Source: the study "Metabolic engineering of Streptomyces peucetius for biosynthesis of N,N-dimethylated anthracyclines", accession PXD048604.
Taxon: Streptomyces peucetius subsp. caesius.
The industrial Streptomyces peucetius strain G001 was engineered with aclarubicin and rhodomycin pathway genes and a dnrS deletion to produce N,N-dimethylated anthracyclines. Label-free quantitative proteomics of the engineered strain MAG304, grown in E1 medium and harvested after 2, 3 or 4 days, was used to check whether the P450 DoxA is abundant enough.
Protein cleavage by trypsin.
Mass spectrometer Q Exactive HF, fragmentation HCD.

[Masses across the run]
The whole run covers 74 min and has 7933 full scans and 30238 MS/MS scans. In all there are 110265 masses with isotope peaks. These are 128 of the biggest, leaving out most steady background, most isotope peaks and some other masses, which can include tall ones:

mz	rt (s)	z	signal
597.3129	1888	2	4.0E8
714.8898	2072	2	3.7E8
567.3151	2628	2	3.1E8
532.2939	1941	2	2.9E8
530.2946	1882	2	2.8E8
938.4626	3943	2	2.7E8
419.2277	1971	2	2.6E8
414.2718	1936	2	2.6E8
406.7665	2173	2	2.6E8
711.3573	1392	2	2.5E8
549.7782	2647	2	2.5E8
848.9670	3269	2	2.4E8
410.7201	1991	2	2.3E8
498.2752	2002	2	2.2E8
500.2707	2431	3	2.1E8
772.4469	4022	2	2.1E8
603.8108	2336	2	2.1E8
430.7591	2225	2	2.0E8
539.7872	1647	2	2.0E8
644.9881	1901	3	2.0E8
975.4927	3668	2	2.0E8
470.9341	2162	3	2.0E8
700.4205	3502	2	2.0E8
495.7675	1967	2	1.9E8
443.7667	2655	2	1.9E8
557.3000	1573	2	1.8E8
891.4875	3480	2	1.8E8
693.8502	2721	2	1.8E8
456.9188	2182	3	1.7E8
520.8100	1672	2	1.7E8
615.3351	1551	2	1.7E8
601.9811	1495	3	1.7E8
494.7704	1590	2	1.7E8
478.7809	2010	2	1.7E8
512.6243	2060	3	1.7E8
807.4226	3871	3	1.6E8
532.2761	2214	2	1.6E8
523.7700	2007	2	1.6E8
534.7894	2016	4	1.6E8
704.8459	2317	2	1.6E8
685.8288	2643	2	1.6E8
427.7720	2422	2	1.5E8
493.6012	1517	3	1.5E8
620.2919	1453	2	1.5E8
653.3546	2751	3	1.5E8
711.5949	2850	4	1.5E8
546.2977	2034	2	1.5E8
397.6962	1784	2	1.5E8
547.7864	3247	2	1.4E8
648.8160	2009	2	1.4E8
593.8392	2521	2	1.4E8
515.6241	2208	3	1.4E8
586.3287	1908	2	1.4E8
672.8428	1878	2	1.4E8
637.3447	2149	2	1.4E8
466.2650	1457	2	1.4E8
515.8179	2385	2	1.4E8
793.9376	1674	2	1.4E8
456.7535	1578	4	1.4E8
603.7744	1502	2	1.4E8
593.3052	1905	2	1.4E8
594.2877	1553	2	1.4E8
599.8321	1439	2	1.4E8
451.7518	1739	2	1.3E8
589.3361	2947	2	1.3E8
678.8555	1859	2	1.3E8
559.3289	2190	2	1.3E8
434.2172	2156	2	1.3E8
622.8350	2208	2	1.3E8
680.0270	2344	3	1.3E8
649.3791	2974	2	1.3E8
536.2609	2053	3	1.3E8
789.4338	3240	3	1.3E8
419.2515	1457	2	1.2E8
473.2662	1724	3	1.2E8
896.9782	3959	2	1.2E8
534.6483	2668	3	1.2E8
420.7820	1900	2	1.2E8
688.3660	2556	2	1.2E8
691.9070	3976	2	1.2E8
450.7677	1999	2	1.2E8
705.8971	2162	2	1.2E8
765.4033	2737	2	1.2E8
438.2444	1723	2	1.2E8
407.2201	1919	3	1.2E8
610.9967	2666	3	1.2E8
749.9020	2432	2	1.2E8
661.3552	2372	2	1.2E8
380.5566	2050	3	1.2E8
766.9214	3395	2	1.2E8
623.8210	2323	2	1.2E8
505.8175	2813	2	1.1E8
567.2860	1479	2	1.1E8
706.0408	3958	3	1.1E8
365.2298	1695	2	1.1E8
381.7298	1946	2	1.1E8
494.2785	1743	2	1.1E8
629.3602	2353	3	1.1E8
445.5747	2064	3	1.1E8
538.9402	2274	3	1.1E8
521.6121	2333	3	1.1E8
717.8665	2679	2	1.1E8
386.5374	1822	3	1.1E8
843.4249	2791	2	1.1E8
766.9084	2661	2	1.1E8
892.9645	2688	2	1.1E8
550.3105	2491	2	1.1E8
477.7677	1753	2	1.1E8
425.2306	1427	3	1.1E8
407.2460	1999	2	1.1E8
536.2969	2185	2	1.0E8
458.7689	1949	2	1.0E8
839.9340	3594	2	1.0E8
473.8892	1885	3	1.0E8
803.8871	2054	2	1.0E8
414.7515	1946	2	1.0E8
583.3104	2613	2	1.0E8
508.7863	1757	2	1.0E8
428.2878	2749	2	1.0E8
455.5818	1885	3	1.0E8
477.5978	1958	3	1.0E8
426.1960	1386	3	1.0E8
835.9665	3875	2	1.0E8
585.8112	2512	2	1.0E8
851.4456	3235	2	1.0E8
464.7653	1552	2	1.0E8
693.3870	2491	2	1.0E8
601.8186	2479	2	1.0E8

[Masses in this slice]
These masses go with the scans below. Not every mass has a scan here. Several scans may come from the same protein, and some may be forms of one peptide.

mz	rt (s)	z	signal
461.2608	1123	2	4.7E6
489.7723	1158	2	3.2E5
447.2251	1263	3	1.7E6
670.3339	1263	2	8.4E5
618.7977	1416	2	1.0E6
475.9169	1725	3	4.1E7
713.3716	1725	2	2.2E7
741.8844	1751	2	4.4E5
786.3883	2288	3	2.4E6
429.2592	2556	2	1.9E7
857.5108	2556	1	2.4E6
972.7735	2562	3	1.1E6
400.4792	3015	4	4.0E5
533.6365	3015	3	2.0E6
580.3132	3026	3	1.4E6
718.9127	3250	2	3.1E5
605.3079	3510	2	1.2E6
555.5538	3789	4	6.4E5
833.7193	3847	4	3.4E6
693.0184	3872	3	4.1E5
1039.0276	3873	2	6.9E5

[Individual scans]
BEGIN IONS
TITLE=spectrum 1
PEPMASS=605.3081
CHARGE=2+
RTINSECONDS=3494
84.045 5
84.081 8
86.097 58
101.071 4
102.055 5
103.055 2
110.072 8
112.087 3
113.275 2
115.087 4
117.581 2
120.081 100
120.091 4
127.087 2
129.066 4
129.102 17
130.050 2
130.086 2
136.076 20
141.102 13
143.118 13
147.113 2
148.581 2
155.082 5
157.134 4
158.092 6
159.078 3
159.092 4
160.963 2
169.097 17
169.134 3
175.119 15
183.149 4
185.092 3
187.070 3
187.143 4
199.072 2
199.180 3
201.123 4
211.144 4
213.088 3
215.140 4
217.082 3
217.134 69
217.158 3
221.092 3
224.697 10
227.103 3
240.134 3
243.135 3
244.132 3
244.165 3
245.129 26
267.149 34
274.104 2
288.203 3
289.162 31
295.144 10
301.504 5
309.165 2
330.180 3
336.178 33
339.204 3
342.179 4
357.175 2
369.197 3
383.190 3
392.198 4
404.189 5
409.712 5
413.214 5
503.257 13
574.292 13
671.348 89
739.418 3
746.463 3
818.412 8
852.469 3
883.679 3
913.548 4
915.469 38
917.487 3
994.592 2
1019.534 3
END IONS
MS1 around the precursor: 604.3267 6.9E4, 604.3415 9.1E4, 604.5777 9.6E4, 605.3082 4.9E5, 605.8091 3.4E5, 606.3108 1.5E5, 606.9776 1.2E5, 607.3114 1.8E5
Peptide: FFPFPAVDGGR
Certainty: 99%
Alternatives: none
Peak labels:
112.087  imm R-NH3
120.081  imm F
141.102  internal PA-CO
158.092  y1-NH3
169.097  internal PA
175.119  y1
217.134  internal FP-CO
245.129  internal FP
267.149  a2
289.162  y3
295.144  b2
336.178  y7 2+
342.179  internal PFP
383.190  internal PAVD
392.198  b3
404.189  y4
409.712  y8 2+
503.257  y5
574.292  y6
671.348  y7
818.412  y8
915.469  y9

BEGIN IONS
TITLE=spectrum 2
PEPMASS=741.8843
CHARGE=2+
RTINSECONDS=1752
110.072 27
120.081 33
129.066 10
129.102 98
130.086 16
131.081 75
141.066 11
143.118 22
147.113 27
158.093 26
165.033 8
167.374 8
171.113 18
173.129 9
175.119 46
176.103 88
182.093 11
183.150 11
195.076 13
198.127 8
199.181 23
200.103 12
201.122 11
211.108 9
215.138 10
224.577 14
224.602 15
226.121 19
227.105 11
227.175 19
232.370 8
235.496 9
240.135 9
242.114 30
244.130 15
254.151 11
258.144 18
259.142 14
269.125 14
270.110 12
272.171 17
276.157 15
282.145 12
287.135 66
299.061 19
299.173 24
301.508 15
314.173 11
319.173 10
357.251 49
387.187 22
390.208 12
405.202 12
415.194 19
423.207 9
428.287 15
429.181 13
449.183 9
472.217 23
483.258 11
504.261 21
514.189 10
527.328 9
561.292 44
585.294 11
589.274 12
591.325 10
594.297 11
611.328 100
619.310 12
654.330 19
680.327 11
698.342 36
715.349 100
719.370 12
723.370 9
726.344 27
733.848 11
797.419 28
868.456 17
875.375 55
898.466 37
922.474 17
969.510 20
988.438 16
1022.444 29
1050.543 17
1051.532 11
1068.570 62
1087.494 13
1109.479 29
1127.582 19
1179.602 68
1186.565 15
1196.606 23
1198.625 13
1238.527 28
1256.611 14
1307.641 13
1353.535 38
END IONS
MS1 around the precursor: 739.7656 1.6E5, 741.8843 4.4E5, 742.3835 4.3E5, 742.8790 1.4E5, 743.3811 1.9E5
Peptide: [+57.0215]-TQQGLSLHGVEEK
Certainty: 75%
Alternatives: none
Source protein: Transcriptional regulator BldD (bldD, A0ABY6I274), if the peptide is right
Peak labels:
110.072  imm H
129.102  y1-H2O
130.086  y1-NH3
131.081  a1
147.113  y1
258.144  y2-H2O
259.142  a2
269.125  b2-H2O
270.110  b2-NH3
276.157  y2
287.135  b2
299.173  internal QGL
387.187  y3-H2O
405.202  y3
415.194  b3
472.217  b4
504.261  y4
561.292  y5
585.294  b5
654.330  b6-H2O
680.327  y6-H2O
698.342  y6
898.466  y8
922.474  b8
1050.543  y10-H2O
1051.532  y10-NH3
1068.570  y10
1179.602  y11-NH3
1307.641  y12-NH3

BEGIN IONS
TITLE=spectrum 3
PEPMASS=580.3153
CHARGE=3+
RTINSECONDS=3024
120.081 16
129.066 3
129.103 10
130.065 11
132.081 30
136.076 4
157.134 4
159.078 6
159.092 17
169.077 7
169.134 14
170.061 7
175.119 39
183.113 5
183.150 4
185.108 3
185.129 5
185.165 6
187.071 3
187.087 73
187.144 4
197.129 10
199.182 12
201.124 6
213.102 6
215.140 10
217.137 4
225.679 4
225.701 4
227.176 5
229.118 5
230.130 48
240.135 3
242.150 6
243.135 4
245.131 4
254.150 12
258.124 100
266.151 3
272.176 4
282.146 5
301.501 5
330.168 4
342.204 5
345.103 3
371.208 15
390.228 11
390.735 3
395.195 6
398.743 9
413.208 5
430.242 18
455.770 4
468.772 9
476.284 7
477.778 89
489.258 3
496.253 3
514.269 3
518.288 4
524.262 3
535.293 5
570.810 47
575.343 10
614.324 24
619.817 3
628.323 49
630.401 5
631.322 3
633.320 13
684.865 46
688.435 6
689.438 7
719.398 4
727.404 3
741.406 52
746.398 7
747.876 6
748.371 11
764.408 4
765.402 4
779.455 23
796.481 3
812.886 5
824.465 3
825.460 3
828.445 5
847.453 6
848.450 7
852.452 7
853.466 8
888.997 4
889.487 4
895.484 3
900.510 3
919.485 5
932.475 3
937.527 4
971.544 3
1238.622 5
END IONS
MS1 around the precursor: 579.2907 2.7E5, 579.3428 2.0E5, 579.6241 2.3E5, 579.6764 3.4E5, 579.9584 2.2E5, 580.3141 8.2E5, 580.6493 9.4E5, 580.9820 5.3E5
Peptide: AWLLDADGTPLRPSAR
Certainty: 99%
Alternatives: none
Peak labels:
159.078  internal GT
159.092  imm W
175.119  y1
187.071  internal DA
199.182  internal LL-CO
201.124  internal LD-CO
227.176  internal LL
229.118  internal LD
230.130  a2
258.124  b2
342.204  internal LLD
371.208  b3
390.228  y7-NH3 2+
398.743  y7 2+
430.242  y4
468.772  y9-H2O 2+
477.778  y9 2+
535.293  y10 2+
570.810  y11 2+
628.323  y12 2+
684.865  y13 2+
741.406  y14 2+
779.455  y7-NH3
796.481  y7
937.527  y9-NH3
1238.622  y12-NH3

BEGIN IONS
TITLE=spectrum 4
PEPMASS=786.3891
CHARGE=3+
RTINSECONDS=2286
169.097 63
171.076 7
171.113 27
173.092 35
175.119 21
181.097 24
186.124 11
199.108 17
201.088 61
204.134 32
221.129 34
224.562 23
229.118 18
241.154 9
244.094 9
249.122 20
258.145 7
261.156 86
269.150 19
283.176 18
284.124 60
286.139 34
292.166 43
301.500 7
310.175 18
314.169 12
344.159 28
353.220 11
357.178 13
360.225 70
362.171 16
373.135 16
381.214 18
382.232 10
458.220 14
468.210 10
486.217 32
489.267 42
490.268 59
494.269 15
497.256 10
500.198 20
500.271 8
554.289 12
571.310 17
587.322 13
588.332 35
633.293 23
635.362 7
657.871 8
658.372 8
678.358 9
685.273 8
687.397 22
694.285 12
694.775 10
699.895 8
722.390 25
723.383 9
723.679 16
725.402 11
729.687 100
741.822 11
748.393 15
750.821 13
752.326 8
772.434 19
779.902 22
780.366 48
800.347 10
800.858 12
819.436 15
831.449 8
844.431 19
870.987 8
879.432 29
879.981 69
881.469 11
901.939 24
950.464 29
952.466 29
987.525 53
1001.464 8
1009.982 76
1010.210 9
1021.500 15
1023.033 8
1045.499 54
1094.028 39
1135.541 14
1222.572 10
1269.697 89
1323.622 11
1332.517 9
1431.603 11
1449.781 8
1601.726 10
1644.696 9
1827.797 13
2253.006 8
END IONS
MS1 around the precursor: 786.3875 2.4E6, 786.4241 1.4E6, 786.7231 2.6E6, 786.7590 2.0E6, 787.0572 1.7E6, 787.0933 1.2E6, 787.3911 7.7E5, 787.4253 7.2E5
Peptide: AVPADTDEDEAGRETIVVEVGGK
Certainty: 99%
Alternatives: none
Peak labels:
171.113  b2
186.124  y2-H2O
204.134  y2
261.156  y3
284.124  internal PAD
286.139  internal EVG
360.225  y4
373.135  internal DEAG
489.267  y5
500.198  internal PADTD
571.310  y6-NH3
588.332  y6
657.871  y13 2+
658.372  y13 2+ 13C
687.397  y7
722.390  y14 2+
729.687  y21 3+
779.902  y15 2+
844.431  y16 2+
901.939  y17 2+
952.466  y18 2+
1001.464  y19-NH3 2+
1009.982  y19 2+
1045.499  y20 2+
1094.028  y21 2+

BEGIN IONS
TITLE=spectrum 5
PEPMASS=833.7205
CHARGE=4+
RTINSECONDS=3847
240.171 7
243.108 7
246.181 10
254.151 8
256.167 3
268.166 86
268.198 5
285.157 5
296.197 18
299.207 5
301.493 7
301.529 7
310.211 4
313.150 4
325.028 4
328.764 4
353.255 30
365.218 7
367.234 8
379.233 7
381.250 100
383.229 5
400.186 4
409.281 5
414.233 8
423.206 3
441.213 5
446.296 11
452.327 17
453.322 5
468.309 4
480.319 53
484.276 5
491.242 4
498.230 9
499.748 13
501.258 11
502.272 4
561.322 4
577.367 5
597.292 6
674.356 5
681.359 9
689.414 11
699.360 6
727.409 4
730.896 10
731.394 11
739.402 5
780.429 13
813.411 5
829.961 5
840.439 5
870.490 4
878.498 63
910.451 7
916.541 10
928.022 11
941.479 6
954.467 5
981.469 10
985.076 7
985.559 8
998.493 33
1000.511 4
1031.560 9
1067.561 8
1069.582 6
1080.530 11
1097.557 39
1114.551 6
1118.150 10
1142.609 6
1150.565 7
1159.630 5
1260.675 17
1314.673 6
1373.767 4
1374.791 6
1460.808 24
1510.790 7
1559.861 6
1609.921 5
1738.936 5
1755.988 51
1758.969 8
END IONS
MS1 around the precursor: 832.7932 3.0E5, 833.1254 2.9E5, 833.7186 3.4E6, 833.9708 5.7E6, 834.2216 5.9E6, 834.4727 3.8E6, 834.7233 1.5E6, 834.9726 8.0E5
Peptide: AKVDSPTNQGVPAVLVPVVSLTQDNIKDTVVK
Certainty: 99%
Alternatives: none
Peak labels:
243.108  internal NQ
246.181  y2
254.151  internal GVP
268.166  internal VPA
285.157  internal QGV
296.197  internal VPV
299.207  b3
310.211  internal LVP
313.150  internal PTN
367.234  internal VPAV
381.250  internal PAVL
383.229  internal PVVS
409.281  internal VLVP
414.233  b4
446.296  y4
480.319  internal PAVLV
491.242  b10-NH3 2+
498.230  internal PTNQG
499.748  b10 2+
501.258  b5
561.322  y5
577.367  internal PAVLVP
674.356  b14-NH3 2+
681.359  b7-H2O
689.414  y6
699.360  b7
730.896  y13 2+
731.394  y13 2+ 13C
739.402  b15 2+
780.429  y14 2+
813.411  b8
829.961  y15 2+
878.498  y16 2+
916.541  y8
928.022  y17 2+
941.479  b9
981.469  b10-NH3
998.493  b10
1031.560  y9
1080.530  b11-NH3
1097.557  b11
1118.150  y21 2+
1142.609  y10-NH3
1159.630  y10
1260.675  y11
1373.767  y12
1460.808  y13
1559.861  y14
1738.936  y16-NH3
1755.988  y16

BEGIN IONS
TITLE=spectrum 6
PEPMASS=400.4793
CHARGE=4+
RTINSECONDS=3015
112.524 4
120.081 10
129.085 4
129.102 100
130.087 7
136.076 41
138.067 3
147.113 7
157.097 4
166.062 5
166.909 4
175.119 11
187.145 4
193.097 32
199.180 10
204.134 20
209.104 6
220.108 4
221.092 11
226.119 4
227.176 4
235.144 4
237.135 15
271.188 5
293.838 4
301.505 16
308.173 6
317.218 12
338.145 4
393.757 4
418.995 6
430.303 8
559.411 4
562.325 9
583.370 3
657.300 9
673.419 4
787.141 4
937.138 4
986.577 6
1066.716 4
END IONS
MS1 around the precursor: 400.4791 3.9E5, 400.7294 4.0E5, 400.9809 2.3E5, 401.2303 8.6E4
Peptide: GVGYVHAEIDKLLGK
Certainty: 99%
Alternatives: none
Peak labels:
129.102  a2
130.087  y1-NH3
136.076  imm Y
147.113  y1
157.097  b2
193.097  internal GY-CO
199.180  internal LL-CO
204.134  y2
209.104  internal HA
221.092  internal GY
227.176  internal LL
237.135  internal VH
271.188  y5-NH3 2+
308.173  internal VHA
317.218  y3
338.145  internal HAE
393.757  y7 2+
430.303  y4
562.325  y10 2+
673.419  y6
986.577  y9

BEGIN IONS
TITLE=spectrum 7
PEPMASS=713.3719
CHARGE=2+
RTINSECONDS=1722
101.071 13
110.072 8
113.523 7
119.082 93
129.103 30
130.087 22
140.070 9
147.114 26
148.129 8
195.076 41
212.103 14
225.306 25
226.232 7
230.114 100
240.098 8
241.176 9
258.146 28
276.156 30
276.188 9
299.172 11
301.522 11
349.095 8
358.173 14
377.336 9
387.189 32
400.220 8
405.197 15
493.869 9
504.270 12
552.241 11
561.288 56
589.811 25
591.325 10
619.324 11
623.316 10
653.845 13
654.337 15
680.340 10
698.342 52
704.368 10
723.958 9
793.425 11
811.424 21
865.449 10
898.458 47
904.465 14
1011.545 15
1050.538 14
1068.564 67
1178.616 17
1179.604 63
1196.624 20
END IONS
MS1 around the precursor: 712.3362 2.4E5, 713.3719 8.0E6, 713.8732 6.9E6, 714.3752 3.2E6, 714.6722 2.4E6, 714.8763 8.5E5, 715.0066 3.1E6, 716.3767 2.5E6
Peptide: TQQGLSLHGVEEK
Certainty: 99%
Alternatives: none
Source protein: Transcriptional regulator BldD (bldD, A0ABY6I274)
Peak labels:
101.071  imm Q
110.072  imm H
129.103  y1-H2O
130.087  y1-NH3
147.114  y1
212.103  b2-H2O
230.114  b2
258.146  y2-H2O
276.156  y2
299.172  internal QGL
358.173  b3
387.189  y3-H2O
405.197  y3
504.270  y4
561.288  y5
589.811  y11-H2O 2+
653.845  y12-H2O 2+
654.337  y12-NH3 2+
680.340  y6-H2O
698.342  y6
704.368  precursor-H2O 2+
793.425  y7-H2O
811.424  y7
865.449  b8
898.458  y8
904.465  b9-H2O
1011.545  y9
1050.538  y10-H2O
1068.564  y10
1178.616  y11-H2O
1179.604  y11-NH3
1196.624  y11

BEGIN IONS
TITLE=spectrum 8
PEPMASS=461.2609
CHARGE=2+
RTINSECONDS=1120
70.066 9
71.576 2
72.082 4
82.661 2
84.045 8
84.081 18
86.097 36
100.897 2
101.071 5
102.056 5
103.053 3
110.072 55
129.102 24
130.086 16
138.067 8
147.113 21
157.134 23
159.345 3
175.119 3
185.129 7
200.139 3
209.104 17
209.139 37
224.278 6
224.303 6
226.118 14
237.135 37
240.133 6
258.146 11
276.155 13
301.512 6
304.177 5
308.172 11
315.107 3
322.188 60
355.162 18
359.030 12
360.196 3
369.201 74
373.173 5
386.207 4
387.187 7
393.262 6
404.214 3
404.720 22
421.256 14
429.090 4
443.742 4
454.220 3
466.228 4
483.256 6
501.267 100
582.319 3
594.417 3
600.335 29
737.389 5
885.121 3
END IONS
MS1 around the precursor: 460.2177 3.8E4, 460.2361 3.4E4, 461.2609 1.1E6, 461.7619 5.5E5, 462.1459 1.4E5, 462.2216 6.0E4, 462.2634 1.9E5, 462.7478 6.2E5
Peptide: LAHVPQEK
Certainty: 99%
Alternatives: none
Source protein: Transcriptional regulator BldD (bldD, A0ABY6I274)
Peak labels:
70.066  imm P
72.082  imm V
84.045  imm E-H2O
84.081  imm K-NH3
86.097  imm L/I
101.071  imm Q
102.056  imm E
110.072  imm H
129.102  y1-H2O
130.086  y1-NH3
147.113  y1
157.134  a2
185.129  b2
209.104  internal AH
209.139  internal HV-CO
226.118  internal PQ
237.135  internal HV
258.146  y2-H2O
276.155  y2
304.177  b3-H2O
308.172  internal AHV
322.188  b3
355.162  internal PQE
360.196  y6-H2O 2+
369.201  y6 2+
386.207  y3-H2O
387.187  y3-NH3
393.262  a4
404.214  y3
404.720  y7 2+
421.256  b4
483.256  y4-H2O
501.267  y4
582.319  y5-H2O
600.335  y5
737.389  y6

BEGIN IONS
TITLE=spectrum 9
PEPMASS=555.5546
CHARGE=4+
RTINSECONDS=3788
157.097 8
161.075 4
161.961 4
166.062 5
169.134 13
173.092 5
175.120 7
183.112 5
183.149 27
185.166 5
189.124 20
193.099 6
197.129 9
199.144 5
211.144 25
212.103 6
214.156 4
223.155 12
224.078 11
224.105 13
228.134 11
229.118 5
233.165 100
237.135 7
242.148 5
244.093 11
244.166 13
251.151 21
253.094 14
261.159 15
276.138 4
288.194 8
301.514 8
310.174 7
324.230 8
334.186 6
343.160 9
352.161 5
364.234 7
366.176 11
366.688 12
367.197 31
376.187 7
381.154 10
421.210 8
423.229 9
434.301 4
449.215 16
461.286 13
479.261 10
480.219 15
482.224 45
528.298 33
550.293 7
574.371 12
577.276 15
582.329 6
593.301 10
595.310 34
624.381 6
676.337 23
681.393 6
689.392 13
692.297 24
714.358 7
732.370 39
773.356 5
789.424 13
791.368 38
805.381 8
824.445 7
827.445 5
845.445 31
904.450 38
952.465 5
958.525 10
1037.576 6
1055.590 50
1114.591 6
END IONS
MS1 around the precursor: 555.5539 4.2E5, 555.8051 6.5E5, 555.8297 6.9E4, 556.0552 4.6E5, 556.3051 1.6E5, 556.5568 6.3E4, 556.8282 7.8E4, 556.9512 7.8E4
Peptide: unidentified

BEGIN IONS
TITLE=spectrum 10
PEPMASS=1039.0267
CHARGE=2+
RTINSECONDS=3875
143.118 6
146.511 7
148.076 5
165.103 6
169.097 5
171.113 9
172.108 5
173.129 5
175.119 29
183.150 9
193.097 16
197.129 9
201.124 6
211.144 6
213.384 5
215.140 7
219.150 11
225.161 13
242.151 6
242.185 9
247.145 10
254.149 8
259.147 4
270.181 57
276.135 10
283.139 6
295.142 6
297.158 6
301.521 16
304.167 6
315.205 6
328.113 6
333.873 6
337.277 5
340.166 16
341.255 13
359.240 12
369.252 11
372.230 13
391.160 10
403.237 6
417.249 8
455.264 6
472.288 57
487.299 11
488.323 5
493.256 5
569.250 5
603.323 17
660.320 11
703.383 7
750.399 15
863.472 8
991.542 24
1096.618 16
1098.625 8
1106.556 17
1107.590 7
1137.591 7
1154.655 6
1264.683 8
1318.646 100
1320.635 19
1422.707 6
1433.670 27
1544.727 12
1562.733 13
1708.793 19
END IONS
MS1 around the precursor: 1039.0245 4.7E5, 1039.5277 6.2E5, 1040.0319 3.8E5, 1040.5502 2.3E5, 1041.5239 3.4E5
Peptide: VGIVFQDPDDQLFMPTVR
Certainty: 99%
Alternatives: none
Source protein: ABC transporter ATP-binding protein (OGH68_14660, A0ABY6I9G7)
Peak labels:
143.118  internal GI-CO
171.113  internal GI
173.129  internal TV-CO
175.119  y1
201.124  internal TV
219.150  internal VF-CO
242.151  internal QL
242.185  a3
247.145  internal VF
270.181  b3
276.135  internal FQ
328.113  internal DPD
341.255  a4
369.252  b4
391.160  internal FQD
417.249  internal GIVF
455.264  y4-NH3
472.288  y4
603.323  y5
750.399  y6
863.472  y7
991.542  y8
1106.556  y9
1318.646  y11
1433.670  y12
1544.727  y13-NH3
1708.793  y14

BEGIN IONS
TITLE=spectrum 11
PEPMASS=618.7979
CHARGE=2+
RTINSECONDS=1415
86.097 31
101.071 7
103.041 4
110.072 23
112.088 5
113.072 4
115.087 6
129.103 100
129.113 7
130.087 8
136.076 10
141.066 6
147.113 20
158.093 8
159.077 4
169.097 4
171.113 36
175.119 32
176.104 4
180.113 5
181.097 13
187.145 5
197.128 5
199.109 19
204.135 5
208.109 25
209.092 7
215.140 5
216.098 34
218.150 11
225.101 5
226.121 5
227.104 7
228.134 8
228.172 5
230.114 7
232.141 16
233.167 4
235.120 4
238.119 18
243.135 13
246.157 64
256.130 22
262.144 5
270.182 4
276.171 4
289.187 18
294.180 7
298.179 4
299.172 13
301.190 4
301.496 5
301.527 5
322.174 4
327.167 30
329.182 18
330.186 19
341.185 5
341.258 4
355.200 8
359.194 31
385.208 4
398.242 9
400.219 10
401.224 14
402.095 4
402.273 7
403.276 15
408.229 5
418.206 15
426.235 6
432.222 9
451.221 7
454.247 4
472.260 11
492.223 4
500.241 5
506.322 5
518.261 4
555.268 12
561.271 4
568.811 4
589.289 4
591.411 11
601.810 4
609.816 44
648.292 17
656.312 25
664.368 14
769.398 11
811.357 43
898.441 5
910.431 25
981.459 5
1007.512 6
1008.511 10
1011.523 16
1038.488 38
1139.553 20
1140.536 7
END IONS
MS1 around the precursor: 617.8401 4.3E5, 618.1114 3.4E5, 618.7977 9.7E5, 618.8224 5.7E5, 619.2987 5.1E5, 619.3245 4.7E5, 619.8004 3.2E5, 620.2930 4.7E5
Peptide: PTGAVYSEADAR
Certainty: 99%
Alternatives: none
Peak labels:
112.088  imm R-NH3
129.113  imm R
136.076  imm Y
158.093  y1-NH3
171.113  a2
175.119  y1
181.097  b2-H2O
199.109  b2
228.134  a3
230.114  internal TGA
238.119  b3-H2O
246.157  y2
256.130  b3
299.172  a4
327.167  b4
329.182  internal TGAV
398.242  a5
408.229  b5-H2O
426.235  b5
432.222  y4
561.271  y5
648.292  y6
811.357  y7
910.431  y8
981.459  y9
1038.488  y10
1139.553  y11

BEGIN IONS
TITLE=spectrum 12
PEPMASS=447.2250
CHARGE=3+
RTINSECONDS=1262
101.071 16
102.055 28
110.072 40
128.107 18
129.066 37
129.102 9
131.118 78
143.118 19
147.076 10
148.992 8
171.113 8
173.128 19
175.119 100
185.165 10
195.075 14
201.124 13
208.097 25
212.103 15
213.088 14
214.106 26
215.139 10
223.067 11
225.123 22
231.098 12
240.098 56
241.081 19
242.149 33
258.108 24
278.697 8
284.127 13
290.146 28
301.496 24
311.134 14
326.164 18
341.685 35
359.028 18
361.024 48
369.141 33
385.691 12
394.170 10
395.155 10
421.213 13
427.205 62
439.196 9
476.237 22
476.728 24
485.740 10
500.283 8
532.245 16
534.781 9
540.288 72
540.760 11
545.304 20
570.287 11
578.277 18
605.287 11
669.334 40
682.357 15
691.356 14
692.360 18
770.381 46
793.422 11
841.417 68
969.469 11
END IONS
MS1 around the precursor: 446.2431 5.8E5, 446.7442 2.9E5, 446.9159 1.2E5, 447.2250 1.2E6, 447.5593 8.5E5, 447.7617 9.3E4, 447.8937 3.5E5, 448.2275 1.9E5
Peptide: LQEQATELHDR
Certainty: 99%
Alternatives: none
Peak labels:
101.071  imm Q
102.055  imm E
110.072  imm H
175.119  y1
213.088  internal TE-H2O
214.106  y3 2+
225.123  b2-NH3
231.098  internal TE
240.098  internal QE-H2O
242.149  b2
258.108  internal QE
290.146  y2
326.164  y5-H2O 2+
385.691  y6 2+
421.213  y7 2+
427.205  y3
476.237  y8-H2O 2+
476.728  y8-NH3 2+
540.288  y4
540.760  y9-H2O 2+
570.287  b5
669.334  y5
770.381  y6
841.417  y7
969.469  y8

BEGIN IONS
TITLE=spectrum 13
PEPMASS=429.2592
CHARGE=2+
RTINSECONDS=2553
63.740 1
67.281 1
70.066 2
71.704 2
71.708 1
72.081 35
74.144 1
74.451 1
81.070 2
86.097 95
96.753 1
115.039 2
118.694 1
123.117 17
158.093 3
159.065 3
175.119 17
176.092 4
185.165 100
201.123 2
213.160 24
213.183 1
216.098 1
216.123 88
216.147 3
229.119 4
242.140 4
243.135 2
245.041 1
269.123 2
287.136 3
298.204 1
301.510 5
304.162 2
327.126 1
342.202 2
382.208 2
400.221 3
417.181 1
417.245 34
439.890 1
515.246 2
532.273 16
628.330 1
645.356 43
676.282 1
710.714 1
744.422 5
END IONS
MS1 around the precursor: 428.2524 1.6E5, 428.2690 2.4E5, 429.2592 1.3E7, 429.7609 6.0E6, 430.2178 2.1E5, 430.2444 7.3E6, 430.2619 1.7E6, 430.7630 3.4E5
Peptide: LVLDLER
Certainty: 90%
Alternatives: LVIDLER (confidence 5%)
Source protein: Transcriptional regulator BldD (bldD, A0ABY6I274)
Peak labels for the first candidate:
72.081  imm V
86.097  imm L/I
158.093  y1-NH3
175.119  y1
185.165  a2
201.123  internal LD-CO
213.160  b2
229.119  internal LD
243.135  internal LE
287.136  y2-NH3
304.162  y2
342.202  internal LDL
400.221  y3-NH3
417.245  y3
515.246  y4-NH3
532.273  y4
628.330  y5-NH3
645.356  y5
744.422  y6

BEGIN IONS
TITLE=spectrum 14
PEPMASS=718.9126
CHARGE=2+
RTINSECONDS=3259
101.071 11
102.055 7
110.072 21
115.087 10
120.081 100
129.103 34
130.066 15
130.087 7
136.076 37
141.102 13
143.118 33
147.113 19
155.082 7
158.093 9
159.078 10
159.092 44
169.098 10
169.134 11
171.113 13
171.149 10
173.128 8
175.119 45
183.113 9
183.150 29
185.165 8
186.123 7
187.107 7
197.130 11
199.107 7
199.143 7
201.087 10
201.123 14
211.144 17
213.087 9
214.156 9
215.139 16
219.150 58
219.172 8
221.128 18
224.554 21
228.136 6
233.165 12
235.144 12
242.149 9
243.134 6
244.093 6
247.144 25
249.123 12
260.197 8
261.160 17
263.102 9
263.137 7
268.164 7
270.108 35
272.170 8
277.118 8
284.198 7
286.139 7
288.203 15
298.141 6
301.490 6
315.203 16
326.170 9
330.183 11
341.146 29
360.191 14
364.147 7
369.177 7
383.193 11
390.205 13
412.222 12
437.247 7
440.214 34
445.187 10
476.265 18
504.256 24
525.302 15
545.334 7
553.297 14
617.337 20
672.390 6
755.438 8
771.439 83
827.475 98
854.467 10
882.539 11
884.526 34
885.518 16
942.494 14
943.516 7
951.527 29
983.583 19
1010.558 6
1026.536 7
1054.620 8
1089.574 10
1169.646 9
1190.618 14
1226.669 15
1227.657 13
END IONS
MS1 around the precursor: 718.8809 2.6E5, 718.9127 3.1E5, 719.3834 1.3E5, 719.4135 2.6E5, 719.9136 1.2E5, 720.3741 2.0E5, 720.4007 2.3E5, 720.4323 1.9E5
Peptide: LPGDAVLPEVTGLR
Certainty: 99%
Alternatives: none
Peak labels:
102.055  imm E
158.093  y1-NH3
175.119  y1
183.150  a2
211.144  b2
268.164  b3
288.203  y2
383.193  b4
525.302  a6
545.334  y5
553.297  b6
771.439  y7
884.526  y8
983.583  y9
1054.620  y10
1169.646  y11
1226.669  y12

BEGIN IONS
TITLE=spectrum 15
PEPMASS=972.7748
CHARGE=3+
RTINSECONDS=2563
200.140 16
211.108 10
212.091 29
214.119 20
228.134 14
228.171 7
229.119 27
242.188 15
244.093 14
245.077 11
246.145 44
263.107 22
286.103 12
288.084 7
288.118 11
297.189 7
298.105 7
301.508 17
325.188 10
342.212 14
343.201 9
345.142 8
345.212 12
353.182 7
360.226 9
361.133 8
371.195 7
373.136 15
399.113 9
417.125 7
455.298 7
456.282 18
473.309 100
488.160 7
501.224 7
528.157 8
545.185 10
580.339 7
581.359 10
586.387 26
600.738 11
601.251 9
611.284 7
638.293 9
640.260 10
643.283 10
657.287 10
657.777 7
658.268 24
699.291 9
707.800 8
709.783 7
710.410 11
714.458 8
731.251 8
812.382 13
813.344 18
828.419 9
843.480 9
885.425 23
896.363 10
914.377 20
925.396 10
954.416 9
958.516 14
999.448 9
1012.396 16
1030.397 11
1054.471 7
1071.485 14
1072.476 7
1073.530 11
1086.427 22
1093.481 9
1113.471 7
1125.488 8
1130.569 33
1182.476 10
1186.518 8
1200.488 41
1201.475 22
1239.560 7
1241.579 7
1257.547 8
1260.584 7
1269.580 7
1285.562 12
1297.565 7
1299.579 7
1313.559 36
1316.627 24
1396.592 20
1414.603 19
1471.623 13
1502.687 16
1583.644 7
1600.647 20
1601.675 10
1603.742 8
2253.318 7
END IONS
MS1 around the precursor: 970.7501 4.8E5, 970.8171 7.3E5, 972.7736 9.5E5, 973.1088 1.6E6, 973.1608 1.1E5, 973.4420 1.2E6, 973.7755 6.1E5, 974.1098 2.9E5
Peptide: unknown

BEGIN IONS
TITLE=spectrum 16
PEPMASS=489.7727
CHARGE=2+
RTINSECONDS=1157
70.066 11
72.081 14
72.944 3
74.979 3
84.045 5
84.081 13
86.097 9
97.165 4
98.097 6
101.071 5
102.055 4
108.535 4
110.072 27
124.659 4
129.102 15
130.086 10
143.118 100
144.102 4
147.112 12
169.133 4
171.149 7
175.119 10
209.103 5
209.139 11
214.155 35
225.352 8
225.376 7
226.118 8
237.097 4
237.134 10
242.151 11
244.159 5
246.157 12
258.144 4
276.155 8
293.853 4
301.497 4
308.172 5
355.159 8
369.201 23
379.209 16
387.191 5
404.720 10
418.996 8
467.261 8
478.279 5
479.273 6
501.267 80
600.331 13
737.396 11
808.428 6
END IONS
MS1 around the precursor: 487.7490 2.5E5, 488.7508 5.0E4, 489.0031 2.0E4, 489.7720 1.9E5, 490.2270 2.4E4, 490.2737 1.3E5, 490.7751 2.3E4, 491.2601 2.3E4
Relative to scan 8, the neutral mass is about 57.02 Da heavier. Recurring here: scan 8's y1, y2, y4, y5, y6, y6 2+ and y7 2+. Shifted by that mass: that scan's b2 to 242.151, b3 to 379.209, b4 to 478.279.
Peptide: [+57.0215]-LAHVPQEK
Certainty: 85%
Alternatives: none
Source protein: Transcriptional regulator BldD (bldD, A0ABY6I274)
Peak labels:
70.066  imm P
72.081  imm V
84.045  imm E-H2O
84.081  imm K-NH3
86.097  imm L/I
101.071  imm Q
102.055  imm E
110.072  imm H
129.102  y1-H2O
130.086  y1-NH3
143.118  a1
147.112  y1
209.103  internal AH
209.139  internal HV-CO
214.155  a2
226.118  internal PQ
237.134  internal HV
242.151  b2
258.144  y2-H2O
276.155  y2
308.172  internal AHV
355.159  internal PQE
369.201  y6 2+
379.209  b3
387.191  y3-NH3
404.720  y7 2+
478.279  b4
501.267  y4
600.331  y5
737.396  y6
808.428  y7

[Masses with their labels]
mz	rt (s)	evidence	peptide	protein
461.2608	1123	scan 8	LAHVPQEK	bldD
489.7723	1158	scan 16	[+57.0215]-LAHVPQEK	bldD
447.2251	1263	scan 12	LQEQATELHDR	-
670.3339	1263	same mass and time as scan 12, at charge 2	LQEQATELHDR	-
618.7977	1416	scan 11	PTGAVYSEADAR	-
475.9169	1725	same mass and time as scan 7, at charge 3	TQQGLSLHGVEEK	bldD
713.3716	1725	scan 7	TQQGLSLHGVEEK	bldD
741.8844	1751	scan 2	[+57.0215]-TQQGLSLHGVEEK (uncertain)	bldD, if the peptide is right
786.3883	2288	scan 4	AVPADTDEDEAGRETIVVEVGGK	-
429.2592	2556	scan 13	LVLDLER	bldD
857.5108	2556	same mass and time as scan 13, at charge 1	LVLDLER	bldD
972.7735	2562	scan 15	unassigned	-
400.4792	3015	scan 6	GVGYVHAEIDKLLGK	-
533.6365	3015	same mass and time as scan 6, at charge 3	GVGYVHAEIDKLLGK	-
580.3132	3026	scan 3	AWLLDADGTPLRPSAR	-
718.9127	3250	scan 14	LPGDAVLPEVTGLR	-
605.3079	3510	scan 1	FFPFPAVDGGR	-
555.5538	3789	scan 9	unassigned	-
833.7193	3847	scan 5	AKVDSPTNQGVPAVLVPVVSLTQDNIKDTVVK	-
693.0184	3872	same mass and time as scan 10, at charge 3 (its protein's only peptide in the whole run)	VGIVFQDPDDQLFMPTVR	ABC transporter ATP-binding protein (A0ABY6I9G7) (rests on one peptide)
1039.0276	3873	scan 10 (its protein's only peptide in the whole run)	VGIVFQDPDDQLFMPTVR	ABC transporter ATP-binding protein (A0ABY6I9G7) (rests on one peptide)

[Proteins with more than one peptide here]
- Scans 7, 8, 13 and 16: 3 peptides of Transcriptional regulator BldD (bldD, A0ABY6I274). These scans cover residues 18-30 and 85-99 of its 166 residues. Scan 2 may belong here too.